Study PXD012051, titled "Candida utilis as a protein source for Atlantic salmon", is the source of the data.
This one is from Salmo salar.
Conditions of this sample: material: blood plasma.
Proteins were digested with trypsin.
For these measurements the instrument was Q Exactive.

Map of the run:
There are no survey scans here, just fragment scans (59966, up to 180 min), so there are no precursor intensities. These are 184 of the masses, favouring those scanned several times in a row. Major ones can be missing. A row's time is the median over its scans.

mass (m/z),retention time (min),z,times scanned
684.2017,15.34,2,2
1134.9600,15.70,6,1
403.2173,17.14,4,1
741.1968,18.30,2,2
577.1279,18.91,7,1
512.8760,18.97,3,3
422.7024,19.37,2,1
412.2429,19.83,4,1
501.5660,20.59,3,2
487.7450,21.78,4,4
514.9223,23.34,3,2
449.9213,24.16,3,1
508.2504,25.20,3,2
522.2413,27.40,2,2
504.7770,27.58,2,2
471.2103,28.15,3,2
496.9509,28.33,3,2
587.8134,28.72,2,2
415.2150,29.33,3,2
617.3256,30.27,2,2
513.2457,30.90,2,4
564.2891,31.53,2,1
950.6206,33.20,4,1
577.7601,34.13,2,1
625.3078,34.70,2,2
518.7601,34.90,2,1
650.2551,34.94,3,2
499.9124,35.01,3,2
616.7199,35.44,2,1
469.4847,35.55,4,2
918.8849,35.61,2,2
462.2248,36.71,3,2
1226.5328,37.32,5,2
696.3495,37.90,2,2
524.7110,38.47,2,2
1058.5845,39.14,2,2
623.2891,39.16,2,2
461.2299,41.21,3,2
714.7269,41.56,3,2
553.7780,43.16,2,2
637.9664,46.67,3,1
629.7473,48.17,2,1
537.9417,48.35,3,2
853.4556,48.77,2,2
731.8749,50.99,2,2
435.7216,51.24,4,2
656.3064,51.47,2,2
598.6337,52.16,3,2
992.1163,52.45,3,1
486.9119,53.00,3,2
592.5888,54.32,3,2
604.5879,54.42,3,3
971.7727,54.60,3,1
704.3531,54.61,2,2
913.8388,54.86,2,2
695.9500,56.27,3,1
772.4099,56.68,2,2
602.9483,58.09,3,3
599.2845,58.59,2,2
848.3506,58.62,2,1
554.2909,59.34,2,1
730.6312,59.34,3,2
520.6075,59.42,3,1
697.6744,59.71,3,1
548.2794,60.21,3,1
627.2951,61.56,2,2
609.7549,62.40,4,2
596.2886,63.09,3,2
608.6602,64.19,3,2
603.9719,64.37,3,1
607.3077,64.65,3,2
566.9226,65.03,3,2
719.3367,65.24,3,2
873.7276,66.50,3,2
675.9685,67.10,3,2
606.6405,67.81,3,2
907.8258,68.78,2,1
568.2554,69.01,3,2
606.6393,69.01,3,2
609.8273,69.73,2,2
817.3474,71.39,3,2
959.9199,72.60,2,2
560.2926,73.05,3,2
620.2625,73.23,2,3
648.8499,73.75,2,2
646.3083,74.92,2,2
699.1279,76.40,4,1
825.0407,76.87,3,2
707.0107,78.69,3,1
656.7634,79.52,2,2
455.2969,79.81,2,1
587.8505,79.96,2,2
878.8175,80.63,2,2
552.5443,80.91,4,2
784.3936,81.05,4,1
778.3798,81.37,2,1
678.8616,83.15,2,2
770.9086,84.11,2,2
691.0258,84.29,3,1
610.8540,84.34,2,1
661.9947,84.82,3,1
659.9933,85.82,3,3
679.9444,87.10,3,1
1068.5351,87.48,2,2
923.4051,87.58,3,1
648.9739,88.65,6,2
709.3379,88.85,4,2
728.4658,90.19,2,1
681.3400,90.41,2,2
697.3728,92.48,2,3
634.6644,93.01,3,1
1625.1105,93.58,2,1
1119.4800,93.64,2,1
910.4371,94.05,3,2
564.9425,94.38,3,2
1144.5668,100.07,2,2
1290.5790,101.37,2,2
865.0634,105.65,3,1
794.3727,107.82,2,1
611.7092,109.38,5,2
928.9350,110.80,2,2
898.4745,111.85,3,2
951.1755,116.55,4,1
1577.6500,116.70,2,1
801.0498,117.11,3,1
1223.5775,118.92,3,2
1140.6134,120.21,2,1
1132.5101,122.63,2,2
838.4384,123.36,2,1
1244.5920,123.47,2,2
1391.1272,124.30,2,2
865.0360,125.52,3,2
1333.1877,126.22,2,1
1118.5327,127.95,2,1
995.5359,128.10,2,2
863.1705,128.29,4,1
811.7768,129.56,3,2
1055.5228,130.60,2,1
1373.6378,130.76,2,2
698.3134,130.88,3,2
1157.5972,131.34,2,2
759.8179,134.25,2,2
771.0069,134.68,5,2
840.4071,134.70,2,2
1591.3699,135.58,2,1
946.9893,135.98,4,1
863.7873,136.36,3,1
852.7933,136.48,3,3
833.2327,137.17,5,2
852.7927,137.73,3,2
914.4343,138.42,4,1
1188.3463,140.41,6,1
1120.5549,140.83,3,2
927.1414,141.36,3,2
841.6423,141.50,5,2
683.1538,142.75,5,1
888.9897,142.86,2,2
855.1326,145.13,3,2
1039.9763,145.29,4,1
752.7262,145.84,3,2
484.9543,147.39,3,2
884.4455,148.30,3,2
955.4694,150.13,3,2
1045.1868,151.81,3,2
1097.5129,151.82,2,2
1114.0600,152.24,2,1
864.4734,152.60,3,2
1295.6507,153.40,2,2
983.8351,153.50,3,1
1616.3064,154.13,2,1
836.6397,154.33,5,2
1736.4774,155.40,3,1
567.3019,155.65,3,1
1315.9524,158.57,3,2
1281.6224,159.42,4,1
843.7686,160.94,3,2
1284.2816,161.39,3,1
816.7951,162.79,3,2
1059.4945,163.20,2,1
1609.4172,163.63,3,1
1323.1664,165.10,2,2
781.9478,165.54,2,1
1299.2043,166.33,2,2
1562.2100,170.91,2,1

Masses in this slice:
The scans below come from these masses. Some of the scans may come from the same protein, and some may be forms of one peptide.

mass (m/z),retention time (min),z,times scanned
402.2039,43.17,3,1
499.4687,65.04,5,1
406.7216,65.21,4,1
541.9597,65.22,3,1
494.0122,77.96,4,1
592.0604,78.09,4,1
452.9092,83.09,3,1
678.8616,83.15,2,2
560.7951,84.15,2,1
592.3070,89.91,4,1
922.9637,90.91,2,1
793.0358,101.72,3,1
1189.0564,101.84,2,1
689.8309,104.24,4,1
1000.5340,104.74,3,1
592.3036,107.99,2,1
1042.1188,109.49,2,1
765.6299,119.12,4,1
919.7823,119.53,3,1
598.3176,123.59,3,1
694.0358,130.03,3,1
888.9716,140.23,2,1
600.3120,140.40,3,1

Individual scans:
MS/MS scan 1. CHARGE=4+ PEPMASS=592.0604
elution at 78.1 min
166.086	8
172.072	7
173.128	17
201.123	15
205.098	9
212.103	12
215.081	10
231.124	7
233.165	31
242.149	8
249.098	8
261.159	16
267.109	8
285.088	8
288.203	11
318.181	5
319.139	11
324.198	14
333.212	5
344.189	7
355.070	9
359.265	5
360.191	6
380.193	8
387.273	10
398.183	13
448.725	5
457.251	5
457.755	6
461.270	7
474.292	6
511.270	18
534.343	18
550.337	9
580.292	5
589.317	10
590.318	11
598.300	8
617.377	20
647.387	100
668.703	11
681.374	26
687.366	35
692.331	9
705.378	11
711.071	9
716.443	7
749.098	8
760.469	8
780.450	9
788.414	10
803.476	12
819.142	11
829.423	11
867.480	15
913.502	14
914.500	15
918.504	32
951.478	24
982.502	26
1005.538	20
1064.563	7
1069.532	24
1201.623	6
What each peak is: y_3 +SVK 333.212 | y_4 +Q 461.270 | y_5 +E 590.318 | y_6 +P 687.366 | y_6^2+ 344.189 | y_7 +T 788.414 | y_8 +Y 951.478 | y_9 +I 1064.563 | y_10 +H 1201.623 | b_2 +NG 172.072 | b_3 +F 319.139
Interpretation: NGFLFIQTDKHIYTPEQSVK, very high, 99%

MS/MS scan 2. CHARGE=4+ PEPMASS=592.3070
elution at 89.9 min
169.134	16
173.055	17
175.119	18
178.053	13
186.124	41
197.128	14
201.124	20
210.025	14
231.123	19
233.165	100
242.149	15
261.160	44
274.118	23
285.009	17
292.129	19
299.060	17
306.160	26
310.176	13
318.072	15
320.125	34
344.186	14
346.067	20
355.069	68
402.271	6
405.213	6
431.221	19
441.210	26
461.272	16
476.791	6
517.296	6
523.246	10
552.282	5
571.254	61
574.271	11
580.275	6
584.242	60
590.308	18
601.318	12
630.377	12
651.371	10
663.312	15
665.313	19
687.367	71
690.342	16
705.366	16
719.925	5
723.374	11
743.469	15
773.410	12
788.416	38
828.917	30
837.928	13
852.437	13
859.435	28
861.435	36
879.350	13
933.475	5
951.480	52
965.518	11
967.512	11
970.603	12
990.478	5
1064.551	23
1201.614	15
Relative to scan 1, this peptide measures about 0.99 Da heavier. The peaks in common include scan 1's y_4, y_5, y_6, y_6^2+, y_7, y_8, y_9 and y_10. Shifted by that mass: scan 1's b_2 to 173.055, b_3 to 320.125.
What each peak is: y_4 461.272 | y_5 +E 590.308 | y_6 +P 687.367 | y_6^2+ 344.186 | y_7 +T 788.416 | y_8 +Y 951.480 | y_9 +I 1064.551 | y_10 +H 1201.614 | y_10^2+ 601.318 | y_13^2+ +TDK 773.410 | y_16^2+ +FIQ 967.512 | b_2 +N(deam)G 173.055 | b_3 +F 320.125 | b_5 +LF 580.275 | y_8-H2O 933.475 | y_14-NH3^2+ 828.917 | a_3 292.129 | a_5 552.282
Interpretation: N(deam)GFLFIQTDKHIYTPEQSVK, high, 95%

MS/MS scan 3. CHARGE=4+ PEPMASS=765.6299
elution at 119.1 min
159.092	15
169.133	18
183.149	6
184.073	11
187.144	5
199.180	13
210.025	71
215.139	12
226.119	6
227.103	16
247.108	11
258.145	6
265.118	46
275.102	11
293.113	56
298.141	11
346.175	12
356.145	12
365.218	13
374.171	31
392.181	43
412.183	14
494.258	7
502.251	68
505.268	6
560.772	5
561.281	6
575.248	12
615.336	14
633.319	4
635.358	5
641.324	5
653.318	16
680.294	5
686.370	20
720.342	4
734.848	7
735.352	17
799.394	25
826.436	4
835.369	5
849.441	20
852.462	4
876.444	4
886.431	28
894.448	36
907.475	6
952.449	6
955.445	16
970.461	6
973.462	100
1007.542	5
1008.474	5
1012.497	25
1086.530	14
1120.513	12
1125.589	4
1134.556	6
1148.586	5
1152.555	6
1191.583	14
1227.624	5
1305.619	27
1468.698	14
What each peak is: y_3 +AFK 365.218 | y_4 +E 494.258 | y_5 +F 641.324 | y_7 +GT 799.394 | y_8 +S 886.431 | y_9 +S 973.462 | y_10 +I 1086.530 | b_2 +EY 293.113 | b_3 +V 392.181 | b_4 +L 505.268 | y_9-H2O 955.445 | y_20-NH3^2+ 1120.513 | b_2-H2O 275.102 | b_3-H2O 374.171 | a_2 265.118 | internal PEA 298.141 | internal PEAN 412.183 | internal PEANY 575.248
Interpretation: EYVLPSLSIHMQPEANYISSGTFEAFK isolated at M+1, high, 85%

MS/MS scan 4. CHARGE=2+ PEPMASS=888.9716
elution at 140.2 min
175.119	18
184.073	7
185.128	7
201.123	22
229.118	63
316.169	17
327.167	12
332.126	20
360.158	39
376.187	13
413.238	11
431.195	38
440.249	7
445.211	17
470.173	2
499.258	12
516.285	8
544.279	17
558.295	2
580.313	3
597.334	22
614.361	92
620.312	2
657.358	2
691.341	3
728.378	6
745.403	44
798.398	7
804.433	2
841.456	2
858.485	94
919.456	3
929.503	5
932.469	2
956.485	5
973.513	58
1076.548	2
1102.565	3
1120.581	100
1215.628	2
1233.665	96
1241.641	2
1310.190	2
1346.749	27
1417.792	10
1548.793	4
What each peak is: y_1 +R 175.119 | y_5 614.361 | y_6 +M 745.403 | y_7 +L 858.485 | y_8 +D 973.513 | y_9 +F 1120.581 | y_10 +L 1233.665 | y_11 +I 1346.749 | y_12 +A 1417.792 | b_2 +VE 229.118 | b_3 +M 360.158 | b_4 +A 431.195 | b_5 +I 544.279 | b_6 +L 657.358 | b_7 +F 804.433 | b_8 +D 919.456 | y_5-NH3 597.334 | y_6-NH3 728.378 | y_7-NH3 841.456 | y_8-NH3 956.485 | y_9-H2O 1102.565 | a_2 201.123 | a_5 516.285 | internal AI 185.128 | internal MAI 316.169 | internal PTQ 327.167 | internal EMA 332.126 | internal LFD 376.187 | internal PTQI 440.249 | internal EMAI 445.211
Interpretation: VEMAILFDLMPTQIR, very high, 99%

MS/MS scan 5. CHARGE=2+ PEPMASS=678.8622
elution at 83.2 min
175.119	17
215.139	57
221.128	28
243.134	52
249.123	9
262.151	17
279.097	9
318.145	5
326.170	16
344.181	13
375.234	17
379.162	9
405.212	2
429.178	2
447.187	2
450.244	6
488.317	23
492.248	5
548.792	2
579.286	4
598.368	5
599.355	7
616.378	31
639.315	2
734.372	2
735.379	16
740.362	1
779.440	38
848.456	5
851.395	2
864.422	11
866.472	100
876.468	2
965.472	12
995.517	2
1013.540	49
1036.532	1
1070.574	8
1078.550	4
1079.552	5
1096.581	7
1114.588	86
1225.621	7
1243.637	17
What each peak is: y_1 +R 175.119 | y_2 +S 262.151 | y_3 +I 375.234 | y_4 +I 488.317 | y_5 +Q 616.378 | y_6 +Y 779.440 | y_7 +S 866.472 | y_8 +F 1013.540 | y_9 +T 1114.588 | y_10 +E 1243.637 | b_2 +IE 243.134 | b_3 +T 344.181 | y_5-H2O 598.368 | y_5-NH3 599.355 | y_7-H2O 848.456 | y_9-H2O 1096.581 | y_9-H2O^2+ 548.792 | y_10-H2O 1225.621 | b_3-H2O 326.170 | b_7-H2O 851.395 | b_9-NH3 1078.550 | a_2 215.139 | internal TF-CO 221.128 | internal TF 249.123 | internal SYQ 379.162 | internal YQI 405.212 | internal SYQI 492.248 | b_9-NH3 isotope 1079.552
Interpretation: IETFSYQIISR, very high, 99%
Probably co-isolated: YDLTEGVEFGAR, charge 2, m/z 678.82; its peaks: b_2 279.097 | y_4 450.244 | y_5 579.286 | y_7 735.379 | y_8 864.422 | y_9 965.472

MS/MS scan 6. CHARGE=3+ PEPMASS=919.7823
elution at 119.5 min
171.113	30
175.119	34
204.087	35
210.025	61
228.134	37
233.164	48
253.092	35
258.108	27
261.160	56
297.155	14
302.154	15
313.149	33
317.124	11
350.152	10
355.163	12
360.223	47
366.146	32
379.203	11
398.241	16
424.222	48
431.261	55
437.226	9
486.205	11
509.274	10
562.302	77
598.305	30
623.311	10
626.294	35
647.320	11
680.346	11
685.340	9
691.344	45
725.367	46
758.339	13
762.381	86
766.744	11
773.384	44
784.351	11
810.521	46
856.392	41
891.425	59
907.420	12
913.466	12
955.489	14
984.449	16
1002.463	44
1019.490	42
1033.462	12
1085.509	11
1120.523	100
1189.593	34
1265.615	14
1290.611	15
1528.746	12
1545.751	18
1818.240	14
What each peak is: y_3 +NVK 360.223 | y_4 +A 431.261 | y_5 +M 562.302 | y_6 +E 691.344 | y_7 +A 762.381 | y_8 +E 891.425 | y_9 +Q 1019.490 | y_10 +T 1120.523 | y_15 1545.751 | y_15^2+ 773.384 | b_2 +FL 261.160 | b_3 +Y 424.222 | b_5 +MA 626.294 | b_6 +V 725.367 | b_8 +MV 955.489 | y_9-NH3 1002.463 | y_15-NH3 1528.746 | a_2 233.164 | a_5 598.305 | internal AV 171.113 | internal VQ 228.134 | internal QE 258.108 | internal MAV 302.154 | internal PTGG 313.149 | internal QEP 355.163 | internal YMA 366.146
Interpretation: FLYMAVMVQEPTGGITQEAEMANVK, very high, 99%

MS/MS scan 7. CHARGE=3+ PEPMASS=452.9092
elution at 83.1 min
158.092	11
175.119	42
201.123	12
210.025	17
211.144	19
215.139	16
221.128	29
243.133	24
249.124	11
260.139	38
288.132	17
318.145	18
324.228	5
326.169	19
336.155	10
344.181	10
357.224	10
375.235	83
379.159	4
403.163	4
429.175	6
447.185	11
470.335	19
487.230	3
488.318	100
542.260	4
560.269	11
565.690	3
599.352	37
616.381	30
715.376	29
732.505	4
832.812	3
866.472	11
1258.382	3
The same neutral mass as scan 5, in a different charge state and at about the same time. Recurring here: that scan's b_2, b_3, y_1, y_3, y_4, y_5 and y_7.
What each peak is: y_1 +R 175.119 | y_3 +IS 375.235 | y_4 +I 488.318 | y_5 +Q 616.381 | y_7 +SY 866.472 | b_2 +IE 243.133 | b_3 +T 344.181 | y_1-NH3 158.092 | y_3-H2O 357.224 | y_5-NH3 599.352 | b_3-H2O 326.169 | b_5-H2O 560.269 | a_2 215.139 | internal IS 201.123 | internal TF-CO 221.128 | internal TF 249.124 | internal TFS-H2O 318.145 | internal TFS 336.155 | internal SYQ 379.159
Interpretation: IETFSYQIISR, very high, 99%

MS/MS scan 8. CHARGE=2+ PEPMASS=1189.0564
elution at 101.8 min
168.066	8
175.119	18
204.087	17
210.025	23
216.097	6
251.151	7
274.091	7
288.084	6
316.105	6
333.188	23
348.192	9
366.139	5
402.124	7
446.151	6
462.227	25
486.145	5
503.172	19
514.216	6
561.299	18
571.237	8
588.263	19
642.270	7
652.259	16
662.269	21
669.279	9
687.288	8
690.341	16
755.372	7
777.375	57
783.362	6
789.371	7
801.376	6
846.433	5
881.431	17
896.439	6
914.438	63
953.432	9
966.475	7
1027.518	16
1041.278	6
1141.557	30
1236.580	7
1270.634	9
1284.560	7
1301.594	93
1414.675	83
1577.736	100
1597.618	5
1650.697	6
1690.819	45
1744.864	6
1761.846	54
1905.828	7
What each peak is: y_1 +R 175.119 | y_3 +SA 333.188 | y_4 +E 462.227 | y_5 +V 561.299 | y_6 +E 690.341 | y_7 +S 777.375 | y_8 +H 914.438 | y_9 +L 1027.518 | y_10 +N 1141.557 | y_11 +C(cam) 1301.594 | y_12 +I 1414.675 | y_13 +Y 1577.736 | y_13^2+ 789.371 | y_14 +L 1690.819 | y_15 +A 1761.846 | y_15^2+ 881.431 | b_2 +TN 216.097 | b_4 +DD 446.151 | b_5 +G 503.172 | b_7 +IA 687.288 | y_11-NH3 1284.560 | b_5-NH3 486.145 | b_7-H2O 669.279 | internal LH 251.151 | internal DDG 288.084 | internal ALY 348.192 | internal NDDG 402.124
Interpretation: TNDDGIALYIC(cam)NLHSEVESAR, very high, 99%

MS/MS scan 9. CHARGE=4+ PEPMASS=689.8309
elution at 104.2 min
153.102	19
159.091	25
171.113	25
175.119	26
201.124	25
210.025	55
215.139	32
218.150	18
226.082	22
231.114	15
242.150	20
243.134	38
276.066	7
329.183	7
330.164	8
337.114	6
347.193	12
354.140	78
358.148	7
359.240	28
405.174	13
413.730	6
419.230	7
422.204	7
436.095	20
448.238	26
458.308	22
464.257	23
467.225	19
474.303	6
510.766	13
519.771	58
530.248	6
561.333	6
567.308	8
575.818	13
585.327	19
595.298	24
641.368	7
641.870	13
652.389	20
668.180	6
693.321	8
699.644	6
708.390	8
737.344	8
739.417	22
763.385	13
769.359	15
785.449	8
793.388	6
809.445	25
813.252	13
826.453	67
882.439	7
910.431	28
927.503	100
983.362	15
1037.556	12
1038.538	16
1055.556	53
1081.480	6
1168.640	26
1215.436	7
What each peak is: y_1 +R 175.119 | y_3 +LA 359.240 | y_4 +V 458.308 | y_6 +GH 652.389 | y_7 +S 739.417 | y_8 +S 826.453 | y_8^2+ 413.730 | y_9 +T 927.503 | y_9^2+ 464.257 | y_10 +Q 1055.556 | y_11 +L 1168.640 | y_12^2+ +L 641.368 | b_2 +AV 171.113 | b_4 +FT 419.230 | b_8 983.362 | y_10-H2O 1037.556 | y_10-NH3 1038.538 | y_10-NH3^2+ 519.771 | y_11-H2O^2+ 575.818 | b_2-H2O 153.102 | b_10-H2O 1215.436 | internal SL 201.124 | internal LE-CO 215.139 | internal LQ 242.150 | internal LE 243.134 | internal C(cam)D 276.066 | internal SLE 330.164 | internal C(cam)C(cam)D 436.095
Interpretation: AVFTEC(cam)C(cam)DYSLELLQTSSGHVLAR, very high, 99%

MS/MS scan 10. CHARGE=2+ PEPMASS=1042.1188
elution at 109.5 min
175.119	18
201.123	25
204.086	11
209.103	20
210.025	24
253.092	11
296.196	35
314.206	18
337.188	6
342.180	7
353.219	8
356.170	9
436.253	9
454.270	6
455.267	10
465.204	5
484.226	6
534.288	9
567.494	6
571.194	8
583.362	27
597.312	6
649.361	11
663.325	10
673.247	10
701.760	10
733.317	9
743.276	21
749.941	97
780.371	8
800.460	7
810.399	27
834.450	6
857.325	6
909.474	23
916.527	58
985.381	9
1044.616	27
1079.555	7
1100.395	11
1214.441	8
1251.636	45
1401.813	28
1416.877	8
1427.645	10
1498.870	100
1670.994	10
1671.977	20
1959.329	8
What each peak is: y_1 +R 175.119 | y_5 649.361 | y_8 +PGL 916.527 | y_9 +K 1044.616 | y_12 +PFI 1401.813 | y_13 +P 1498.870 | y_13^2+ 749.941 | y_14^2+ +T 800.460 | b_2 +LS 201.123 | b_3 +L 314.206 | b_3-H2O 296.196 | b_14-H2O 1416.877 | internal PPF 342.180 | internal PPFI 455.267 | internal PPFIK 583.362
Interpretation: LSLVATPPFIKPGLPYTIR, very high, 99%

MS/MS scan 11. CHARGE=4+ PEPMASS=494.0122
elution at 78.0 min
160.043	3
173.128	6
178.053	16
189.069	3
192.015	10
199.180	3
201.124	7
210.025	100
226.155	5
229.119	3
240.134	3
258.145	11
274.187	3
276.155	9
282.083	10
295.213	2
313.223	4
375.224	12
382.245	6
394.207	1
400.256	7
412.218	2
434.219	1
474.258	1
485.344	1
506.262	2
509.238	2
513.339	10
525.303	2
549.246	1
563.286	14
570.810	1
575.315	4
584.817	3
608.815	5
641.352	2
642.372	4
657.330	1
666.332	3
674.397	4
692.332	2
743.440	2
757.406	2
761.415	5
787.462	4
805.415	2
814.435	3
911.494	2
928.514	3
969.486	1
What each peak is: y_2 +EK 276.155 | y_3 +V 375.224 | y_4 +M 506.262 | y_5 +G 563.286 | y_6 +E 692.332 | y_7 +L 805.415 | y_11^2+ 608.815 | y_12^2+ +D 666.332 | b_3 +KAL 313.223 | b_4 +S 400.256 | b_5 +L 513.339 | b_6 +E 642.372 | b_7 +D 757.406 | b_8 +G 814.435 | b_9 +P 911.494 | b_11^2+ +KE 584.817 | b_12^2+ +L 641.352 | y_2-H2O 258.145 | y_7-H2O^2+ 394.207 | y_12-H2O^2+ 657.330 | b_3-H2O 295.213 | b_4-H2O 382.245 | a_5 485.344 | internal GPKE 412.218
Interpretation: KALSLEDGPKELEGMVEK, very high, 99%

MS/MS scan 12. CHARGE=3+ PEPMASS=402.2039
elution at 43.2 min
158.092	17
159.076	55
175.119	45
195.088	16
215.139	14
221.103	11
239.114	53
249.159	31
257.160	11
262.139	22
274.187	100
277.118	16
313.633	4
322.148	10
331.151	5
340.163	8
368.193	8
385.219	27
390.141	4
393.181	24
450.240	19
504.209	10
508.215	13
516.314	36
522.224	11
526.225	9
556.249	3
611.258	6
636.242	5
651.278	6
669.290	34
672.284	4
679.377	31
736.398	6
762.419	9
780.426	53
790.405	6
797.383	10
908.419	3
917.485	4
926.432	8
What each peak is: y_1 +R 175.119 | y_2 +V 274.187 | y_4 +LE 516.314 | y_5 +Y 679.377 | y_6 +T 780.426 | y_7 +H 917.485 | b_5 526.225 | y_1-NH3 158.092 | y_2-NH3 257.160 | y_3-H2O 385.219 | y_6-H2O 762.419 | y_7-H2O^2+ 450.240 | b_5-H2O 508.215 | a_2 159.076 | internal TH-H2O 221.103 | internal TH 239.114 | internal THT 340.163
Interpretation: DATHTYLEVR, very high, 99%

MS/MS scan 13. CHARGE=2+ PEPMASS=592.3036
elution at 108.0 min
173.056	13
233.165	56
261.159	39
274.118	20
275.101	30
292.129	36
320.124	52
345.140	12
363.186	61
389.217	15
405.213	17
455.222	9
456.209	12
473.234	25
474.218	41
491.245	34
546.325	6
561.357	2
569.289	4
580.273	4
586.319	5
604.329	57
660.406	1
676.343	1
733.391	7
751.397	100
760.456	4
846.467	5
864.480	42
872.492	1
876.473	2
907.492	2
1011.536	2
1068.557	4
Relative to scan 2, the neutral mass is about 1182.61 Da lighter. The peaks in common include scan 2's b_2, b_3 and b_5.
What each peak is: y_3 +TDK 363.186 | y_4 +Q 491.245 | y_5 +I 604.329 | y_6 +F 751.397 | y_7 +L 864.480 | b_2 +N(deam)G 173.056 | b_3 +F 320.124 | b_5 +LF 580.273 | y_4-H2O 473.234 | y_4-NH3 474.218 | y_5-H2O 586.319 | y_6-H2O 733.391 | y_7-H2O 846.467 | a_3 292.129 | internal FL-CO 233.165 | internal FL 261.159 | internal QTD 345.140 | internal FIQ 389.217
Interpretation: N(deam)GFLFIQTDK, very high, 99%

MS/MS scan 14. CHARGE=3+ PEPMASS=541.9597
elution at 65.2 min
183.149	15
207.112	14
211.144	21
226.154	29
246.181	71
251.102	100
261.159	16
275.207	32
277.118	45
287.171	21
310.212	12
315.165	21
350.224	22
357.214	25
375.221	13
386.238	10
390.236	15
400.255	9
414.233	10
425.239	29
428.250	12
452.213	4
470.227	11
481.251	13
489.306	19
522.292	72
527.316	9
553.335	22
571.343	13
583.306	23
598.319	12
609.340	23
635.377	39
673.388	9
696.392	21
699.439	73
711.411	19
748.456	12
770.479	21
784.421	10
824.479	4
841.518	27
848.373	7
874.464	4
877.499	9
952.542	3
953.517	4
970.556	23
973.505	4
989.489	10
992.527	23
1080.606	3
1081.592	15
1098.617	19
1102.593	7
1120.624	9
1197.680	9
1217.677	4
What each peak is: y_2 +VK 246.181 | y_3 +E 375.221 | y_4 +F 522.292 | y_5 +I 635.377 | y_6 +L 748.456 | y_7 +E 877.499 | y_8 +D 992.527 | y_9 +K 1120.624 | y_10 +P 1217.677 | y_10^2+ 609.340 | y_11^2+ +K 673.388 | b_8 989.489 | y_3-H2O 357.214 | a_2 251.102 | internal PKDE 470.227 | internal PKDEL 583.306 | internal PKDELI 696.392
Interpretation: DYKPKDELIFEVK, very high, 99%

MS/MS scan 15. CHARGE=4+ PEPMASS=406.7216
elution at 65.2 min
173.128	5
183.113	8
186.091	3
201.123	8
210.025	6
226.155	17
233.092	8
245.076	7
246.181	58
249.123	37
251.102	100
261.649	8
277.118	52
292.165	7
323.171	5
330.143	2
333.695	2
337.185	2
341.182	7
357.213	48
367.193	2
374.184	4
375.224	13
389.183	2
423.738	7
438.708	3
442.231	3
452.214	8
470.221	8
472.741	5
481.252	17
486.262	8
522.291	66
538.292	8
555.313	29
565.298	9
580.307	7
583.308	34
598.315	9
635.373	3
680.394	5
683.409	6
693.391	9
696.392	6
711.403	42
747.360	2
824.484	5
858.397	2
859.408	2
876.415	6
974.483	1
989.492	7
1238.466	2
The same neutral mass as scan 14, at another charge and at about the same time. Shared peaks include scan 14's b_8, y_2, y_3, y_4 and y_5.
What each peak is: y_2 +VK 246.181 | y_3 +E 375.224 | y_4 +F 522.291 | y_4^2+ 261.649 | y_5 +I 635.373 | b_6 747.360 | b_6^2+ 374.184 | b_7 +E 876.415 | b_7^2+ 438.708 | b_8 +L 989.492 | y_3-H2O 357.213 | b_3-H2O 389.183 | b_7-H2O 858.397 | a_2 251.102 | internal KP 226.155 | internal DE 245.076 | internal FE-CO 249.123 | internal FE 277.118 | internal YK 292.165 | internal PKD 341.182 | internal PKDE 470.221 | internal PKDEL 583.308 | internal PKDELI 696.392
Interpretation: DYKPKDELIFEVK, very high, 99%

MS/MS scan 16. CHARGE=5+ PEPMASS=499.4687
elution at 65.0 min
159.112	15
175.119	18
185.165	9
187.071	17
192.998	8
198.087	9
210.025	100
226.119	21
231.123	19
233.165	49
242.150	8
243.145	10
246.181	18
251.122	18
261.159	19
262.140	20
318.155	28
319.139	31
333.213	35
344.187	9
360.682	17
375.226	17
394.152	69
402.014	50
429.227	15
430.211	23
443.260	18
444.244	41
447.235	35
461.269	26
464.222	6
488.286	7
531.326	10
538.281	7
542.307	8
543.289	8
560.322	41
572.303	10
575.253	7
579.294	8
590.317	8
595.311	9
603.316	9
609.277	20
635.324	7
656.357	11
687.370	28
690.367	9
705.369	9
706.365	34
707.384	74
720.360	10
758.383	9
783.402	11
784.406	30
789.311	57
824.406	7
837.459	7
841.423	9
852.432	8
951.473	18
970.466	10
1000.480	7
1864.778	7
Against scan 1, the neutral mass is about 128.09 Da heavier. The peaks in common include that scan's y_3, y_4, y_5, y_6, y_6^2+ and y_8. Shifted by that mass: scan 1's b_3 to 447.235 (b_4 here).
What each peak is: y_2 +VK 246.181 | y_3 +S 333.213 | y_4 +Q 461.269 | y_5 +E 590.317 | y_6 +P 687.370 | y_6^2+ 344.187 | y_8 +YT 951.473 | b_2 +KN 243.145 | b_4 +GF 447.235 | b_5 +L 560.322 | b_6 +F 707.384 | y_4-H2O 443.260 | y_4-NH3 444.244 | y_5-H2O 572.303 | y_11-H2O^2+ 656.357 | b_2-NH3 226.119 | b_4-H2O 429.227 | b_4-NH3 430.211 | b_5-H2O 542.307 | b_5-NH3 543.289 | b_6-NH3 690.367 | b_12-H2O^2+ 706.365 | internal NGF 319.139
Interpretation: KNGFLFIQTDKHIYTPEQSVK, very high, 99%

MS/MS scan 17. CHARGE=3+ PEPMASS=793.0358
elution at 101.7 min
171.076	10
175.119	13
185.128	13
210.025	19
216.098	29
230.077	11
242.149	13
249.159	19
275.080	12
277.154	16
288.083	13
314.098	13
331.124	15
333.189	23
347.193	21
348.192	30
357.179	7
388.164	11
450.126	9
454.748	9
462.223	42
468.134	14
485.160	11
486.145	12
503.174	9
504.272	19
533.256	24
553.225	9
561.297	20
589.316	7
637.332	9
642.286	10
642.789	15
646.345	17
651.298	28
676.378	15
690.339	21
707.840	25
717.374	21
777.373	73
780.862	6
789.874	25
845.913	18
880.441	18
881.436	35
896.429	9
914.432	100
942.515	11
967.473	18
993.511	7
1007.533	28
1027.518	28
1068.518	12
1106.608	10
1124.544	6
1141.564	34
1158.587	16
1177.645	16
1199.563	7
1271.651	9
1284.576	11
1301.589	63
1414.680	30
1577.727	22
The same neutral mass as scan 8, in a different charge state and at about the same time. Shared peaks include scan 8's y_7, y_8, y_9, y_10, y_11, y_12, y_13 and y_15^2+.
What each peak is: y_1 +R 175.119 | y_3 +SA 333.189 | y_5 +VE 561.297 | y_6 +E 690.339 | y_7 +S 777.373 | y_8 +H 914.432 | y_9 +L 1027.518 | y_10 +N 1141.564 | y_11 +C(cam) 1301.589 | y_11^2+ 651.298 | y_12 +I 1414.680 | y_12^2+ 707.840 | y_13 +Y 1577.727 | y_14^2+ +L 845.913 | y_15^2+ +A 881.436 | b_2 +TN 216.098 | b_3 +D 331.124 | b_5 +DG 503.174 | y_8-H2O 896.429 | y_10-NH3 1124.544 | y_11-NH3 1284.576 | y_11-H2O^2+ 642.286 | y_11-NH3^2+ 642.789 | y_13-NH3^2+ 780.862 | b_3-NH3 314.098 | b_5-H2O 485.160 | b_5-NH3 486.145 | internal IA 185.128 | internal ND 230.077 | internal GIA 242.149 | internal LY-CO 249.159 | internal C(cam)N 275.080 | internal LY 277.154 | internal DDG 288.083 | internal ALY 348.192 | internal DGIA 357.179 | internal IC(cam)N 388.164
Interpretation: TNDDGIALYIC(cam)NLHSEVESAR, high, 90%

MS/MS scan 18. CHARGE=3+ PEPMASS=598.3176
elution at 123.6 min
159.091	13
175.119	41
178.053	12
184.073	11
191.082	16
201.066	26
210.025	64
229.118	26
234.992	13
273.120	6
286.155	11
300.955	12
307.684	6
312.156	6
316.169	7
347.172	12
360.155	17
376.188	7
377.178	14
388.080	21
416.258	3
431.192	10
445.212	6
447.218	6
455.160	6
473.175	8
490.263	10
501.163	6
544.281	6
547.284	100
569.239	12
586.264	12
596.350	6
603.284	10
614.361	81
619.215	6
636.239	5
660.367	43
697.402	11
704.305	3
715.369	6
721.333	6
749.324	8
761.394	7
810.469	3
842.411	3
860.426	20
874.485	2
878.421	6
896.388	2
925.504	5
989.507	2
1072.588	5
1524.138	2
Against scan 4, the neutral mass is about 16.00 Da heavier. The peaks in common include scan 4's b_2, b_3, b_4, b_5, y_1 and y_5. Moved by the same mass: that scan's y_6 to 761.394, y_7 to 874.485, y_8 to 989.507.
What each peak is: y_1 +R 175.119 | y_3 +QI 416.258 | y_5 +PT 614.361 | y_5^2+ 307.684 | y_6 +M(ox) 761.394 | y_7 +L 874.485 | y_8 +D 989.507 | b_2 +VE 229.118 | b_3 +M 360.155 | b_4 +A 431.192 | b_5 +I 544.281 | y_5-H2O 596.350 | y_6-CH4SO 697.402 | y_8-CH4SO 925.504 | internal MAI 316.169 | internal LFD 376.188 | internal EMAI 445.212
Interpretation: VEMAILFDLM(ox)PTQIR, very high, 99%

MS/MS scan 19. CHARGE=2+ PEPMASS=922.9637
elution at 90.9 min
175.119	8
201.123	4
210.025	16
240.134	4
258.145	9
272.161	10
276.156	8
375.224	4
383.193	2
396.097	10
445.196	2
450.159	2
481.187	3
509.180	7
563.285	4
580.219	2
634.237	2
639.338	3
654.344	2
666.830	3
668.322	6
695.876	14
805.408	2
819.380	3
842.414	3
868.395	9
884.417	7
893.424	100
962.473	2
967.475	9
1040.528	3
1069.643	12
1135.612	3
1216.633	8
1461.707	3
Against scan 11, the neutral mass is about 128.11 Da lighter. Shared peaks include scan 11's y_2, y_3, y_5 and y_7.
What each peak is: y_2 +EK 276.156 | y_3 +V 375.224 | y_5 +GM 563.285 | y_7 +LE 805.408 | y_11 1216.633 | b_3 +ALS 272.161 | b_10 1040.528 | y_2-H2O 258.145 | b_7-H2O 668.322
Interpretation: ALSLEDGPKELEGMVEK, high, 90%

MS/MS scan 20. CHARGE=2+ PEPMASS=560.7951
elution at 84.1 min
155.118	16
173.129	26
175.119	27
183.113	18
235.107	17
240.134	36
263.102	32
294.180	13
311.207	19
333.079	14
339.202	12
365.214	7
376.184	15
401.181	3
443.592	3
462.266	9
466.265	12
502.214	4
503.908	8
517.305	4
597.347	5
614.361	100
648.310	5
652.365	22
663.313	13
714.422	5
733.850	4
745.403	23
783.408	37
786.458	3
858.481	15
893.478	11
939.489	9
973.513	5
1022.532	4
Compared with scan 4, this peptide measures about 656.35 Da lighter. Recurring here: that scan's y_1, y_5, y_6, y_7 and y_8. Shifted by that mass: that scan's b_8 to 263.102 (b_2 here).
What each peak is: y_1 +R 175.119 | y_4 +TQI 517.305 | y_5 +P 614.361 | y_6 +M 745.403 | y_7 +L 858.481 | y_8 +D 973.513 | b_2 +FD 263.102 | b_3 +L 376.184 | a_2 235.107
Interpretation: FDLMPTQIR, very high, 99%

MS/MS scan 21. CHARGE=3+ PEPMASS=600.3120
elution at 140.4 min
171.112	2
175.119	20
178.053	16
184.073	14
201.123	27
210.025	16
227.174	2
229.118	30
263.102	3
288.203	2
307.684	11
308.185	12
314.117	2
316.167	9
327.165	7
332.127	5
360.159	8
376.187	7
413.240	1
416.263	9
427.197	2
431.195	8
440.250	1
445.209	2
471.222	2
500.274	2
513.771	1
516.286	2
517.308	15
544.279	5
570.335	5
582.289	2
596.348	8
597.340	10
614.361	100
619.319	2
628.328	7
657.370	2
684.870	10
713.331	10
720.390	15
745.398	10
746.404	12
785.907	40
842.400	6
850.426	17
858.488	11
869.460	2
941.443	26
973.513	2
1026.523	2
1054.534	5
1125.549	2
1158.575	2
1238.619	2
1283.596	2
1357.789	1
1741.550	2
Compared with scan 4, the neutral mass is about 21.99 Da heavier. Shared peaks include that scan's b_3, b_4, b_5, b_6, y_1, y_5, y_6 and y_7. Moved by the same mass: scan 4's b_8 to 941.443.
What each peak is: y_1 +R 175.119 | y_2 +I 288.203 | y_3 +Q 416.263 | y_4 +T 517.308 | y_5 +P 614.361 | y_5^2+ 307.684 | y_6 +M 745.398 | y_7 +L 858.488 | y_10^2+ +LFD(na) 628.328 | y_11^2+ +I 684.870 | y_12^2+ +A 720.390 | y_13^2+ +M 785.907 | y_14^2+ +E 850.426 | b_2 +VE 229.118 | b_3 +M 360.159 | b_4 +A 431.195 | b_5 +I 544.279 | b_6 +L 657.370 | b_8 +FD(na) 941.443 | b_9 +L 1054.534 | y_5-H2O 596.348 | y_5-NH3 597.340 | y_10-NH3 1238.619 | y_10-H2O^2+ 619.319 | a_2 201.123 | a_5 516.286 | a_9 1026.523 | internal IL 227.174 | internal EMA-H2O 314.117 | internal MAI 316.167 | internal PTQ 327.165 | internal EMA 332.127 | internal PTQI 440.250 | internal EMAI 445.209
Interpretation: VEMAILFDLMPTQIR, carrying a sodium ion in place of a proton (+21.982 Da) at an undetermined site, high, 90%

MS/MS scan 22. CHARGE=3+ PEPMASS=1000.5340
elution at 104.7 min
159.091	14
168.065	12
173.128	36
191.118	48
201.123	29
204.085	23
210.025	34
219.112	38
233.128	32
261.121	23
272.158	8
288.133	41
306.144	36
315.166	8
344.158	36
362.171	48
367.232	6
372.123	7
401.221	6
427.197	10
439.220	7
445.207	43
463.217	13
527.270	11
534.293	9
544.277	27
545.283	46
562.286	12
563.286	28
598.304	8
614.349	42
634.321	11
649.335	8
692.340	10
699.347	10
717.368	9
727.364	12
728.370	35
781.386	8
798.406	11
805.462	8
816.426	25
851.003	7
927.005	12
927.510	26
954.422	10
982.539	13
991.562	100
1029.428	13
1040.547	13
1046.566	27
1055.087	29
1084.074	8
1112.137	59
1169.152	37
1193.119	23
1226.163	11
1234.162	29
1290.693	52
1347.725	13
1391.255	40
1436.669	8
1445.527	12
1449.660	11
What each peak is: y_5 614.349 | y_11 1347.725 | y_18^2+ 1055.087 | y_20^2+ +DL 1169.152 | y_22^2+ +NE 1290.693 | b_2 +AF 219.112 | b_3 +S 306.144 | b_13^2+ 728.370 | b_21^2+ 1193.119 | y_17-NH3^2+ 982.539 | y_18-NH3^2+ 1046.566 | b_3-H2O 288.133 | b_4-H2O 401.221 | a_2 191.118 | internal SLN 315.166
Interpretation: AFSLNEDLQPALRPVTLTFRDPELQK isolated at M+1, very low, 20%; else AFSLNEDLQPALRPVTLTFRDPELQ(deam)K, very low, 5%

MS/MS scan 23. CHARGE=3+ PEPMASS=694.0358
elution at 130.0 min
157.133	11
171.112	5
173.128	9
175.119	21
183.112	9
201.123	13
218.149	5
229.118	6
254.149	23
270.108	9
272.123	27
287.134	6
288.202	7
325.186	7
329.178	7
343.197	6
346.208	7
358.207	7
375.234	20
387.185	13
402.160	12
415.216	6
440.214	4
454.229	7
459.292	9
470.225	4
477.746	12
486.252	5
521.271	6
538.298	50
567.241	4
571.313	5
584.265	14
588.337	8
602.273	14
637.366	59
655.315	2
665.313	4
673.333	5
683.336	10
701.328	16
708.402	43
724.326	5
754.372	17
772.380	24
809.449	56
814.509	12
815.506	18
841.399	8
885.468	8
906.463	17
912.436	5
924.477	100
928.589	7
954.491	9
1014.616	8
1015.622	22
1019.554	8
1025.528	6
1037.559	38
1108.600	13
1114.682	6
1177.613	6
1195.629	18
What each peak is: y_1 +R 175.119 | y_2 +L 288.202 | y_3 +S 375.234 | y_4 +Y 538.298 | y_5 +V 637.366 | y_6 +A 708.402 | y_7 +T 809.449 | y_8 +D 924.477 | y_9 +I 1037.559 | y_10 +A 1108.600 | y_11 +S 1195.629 | b_3 +TGQ 287.134 | b_4 +D 402.160 | b_6 +SL 602.273 | b_8 +VA 772.380 | b_9 +L 885.468 | y_3-NH3 358.207 | y_4-NH3 521.271 | y_8-H2O 906.463 | y_8-NH3^2+ 454.229 | y_9-H2O 1019.554 | y_11-H2O 1177.613 | b_3-NH3 270.108 | b_6-H2O 584.265 | b_7-H2O 683.336 | b_8-H2O 754.372 | b_10-H2O 954.491 | b_11-H2O 1025.528 | internal VA 171.112 | internal SL-CO 173.128 | internal SL-H2O 183.112 | internal SL 201.123 | internal ID 229.118 | internal ALSA 343.197 | internal SAID 387.185 | internal DSLV 415.216
Interpretation: TGQDSLVALSAIDTAVYSLR, very high, 99%

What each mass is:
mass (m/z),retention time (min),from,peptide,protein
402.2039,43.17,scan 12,DATHTYLEVR,Complement C5 isoform X1 (A0A1S3PRG9)
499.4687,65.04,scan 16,KNGFLFIQTDKHIYTPEQSVK,Complement C5 isoform X1 (A0A1S3PRG9)
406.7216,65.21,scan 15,DYKPKDELIFEVK,Complement C5 isoform X1 (A0A1S3PRG9)
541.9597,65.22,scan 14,DYKPKDELIFEVK,Complement C5 isoform X1 (A0A1S3PRG9)
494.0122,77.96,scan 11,KALSLEDGPKELEGMVEK,Complement C5 isoform X1 (A0A1S3PRG9)
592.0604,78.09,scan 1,NGFLFIQTDKHIYTPEQSVK,Complement C5 isoform X1 (A0A1S3PRG9)
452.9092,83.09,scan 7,IETFSYQIISR,Complement C5 isoform X1 (A0A1S3PRG9)
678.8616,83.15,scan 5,IETFSYQIISR,Complement C5 isoform X1 (A0A1S3PRG9)
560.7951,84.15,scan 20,FDLMPTQIR,Complement C5 isoform X1 (A0A1S3PRG9)
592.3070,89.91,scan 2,N(deam)GFLFIQTDKHIYTPEQSVK,Complement C5 isoform X1 (A0A1S3PRG9)
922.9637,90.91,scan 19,ALSLEDGPKELEGMVEK,Complement C5 isoform X1 (A0A1S3PRG9)
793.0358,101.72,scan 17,TNDDGIALYIC(cam)NLHSEVESAR,Complement C5 isoform X1 (A0A1S3PRG9)
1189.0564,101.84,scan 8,TNDDGIALYIC(cam)NLHSEVESAR,Complement C5 isoform X1 (A0A1S3PRG9)
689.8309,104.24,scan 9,AVFTEC(cam)C(cam)DYSLELLQTSSGHVLAR,Complement C5 isoform X1 (A0A1S3PRG9)
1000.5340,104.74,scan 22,AFSLNEDLQPALRPVTLTFRDPELQK isolated at M+1 (only a guess),"Complement C5 isoform X1 (A0A1S3PRG9), if the peptide is right"
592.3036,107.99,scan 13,N(deam)GFLFIQTDK,Complement C5 isoform X1 (A0A1S3PRG9)
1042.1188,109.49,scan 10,LSLVATPPFIKPGLPYTIR,Complement C5 isoform X1 (A0A1S3PRG9)
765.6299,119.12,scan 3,EYVLPSLSIHMQPEANYISSGTFEAFK isolated at M+1,Complement C5 isoform X1 (A0A1S3PRG9)
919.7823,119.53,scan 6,FLYMAVMVQEPTGGITQEAEMANVK,Complement C5 isoform X1 (A0A1S3PRG9)
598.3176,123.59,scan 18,VEMAILFDLM(ox)PTQIR,Complement C5 isoform X1 (A0A1S3PRG9)
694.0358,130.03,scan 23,TGQDSLVALSAIDTAVYSLR,Complement C5 isoform X1 (A0A1S3PRG9)
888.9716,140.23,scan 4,VEMAILFDLMPTQIR,Complement C5 isoform X1 (A0A1S3PRG9)
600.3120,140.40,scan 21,VEMAILFDLMPTQIR + a sodium ion in place of a proton (+21.982 Da) (site open),Complement C5 isoform X1 (A0A1S3PRG9)

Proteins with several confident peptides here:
- Scans 1, 2, 3, 4, 5, 6, 7, 8, 9, 10, 11, 12, 13, 14, 15, 16, 17, 18, 19, 20, 21 and 23: 16 peptides of Complement C5 isoform X1 (c5, A0A1S3PRG9). These scans cover residues 96-105, 121-141, 221-247, 302-344, 352-370, 416-436, 500-510, 585-617 and 735-773 of its 1692 residues. Scan 22 may belong here too.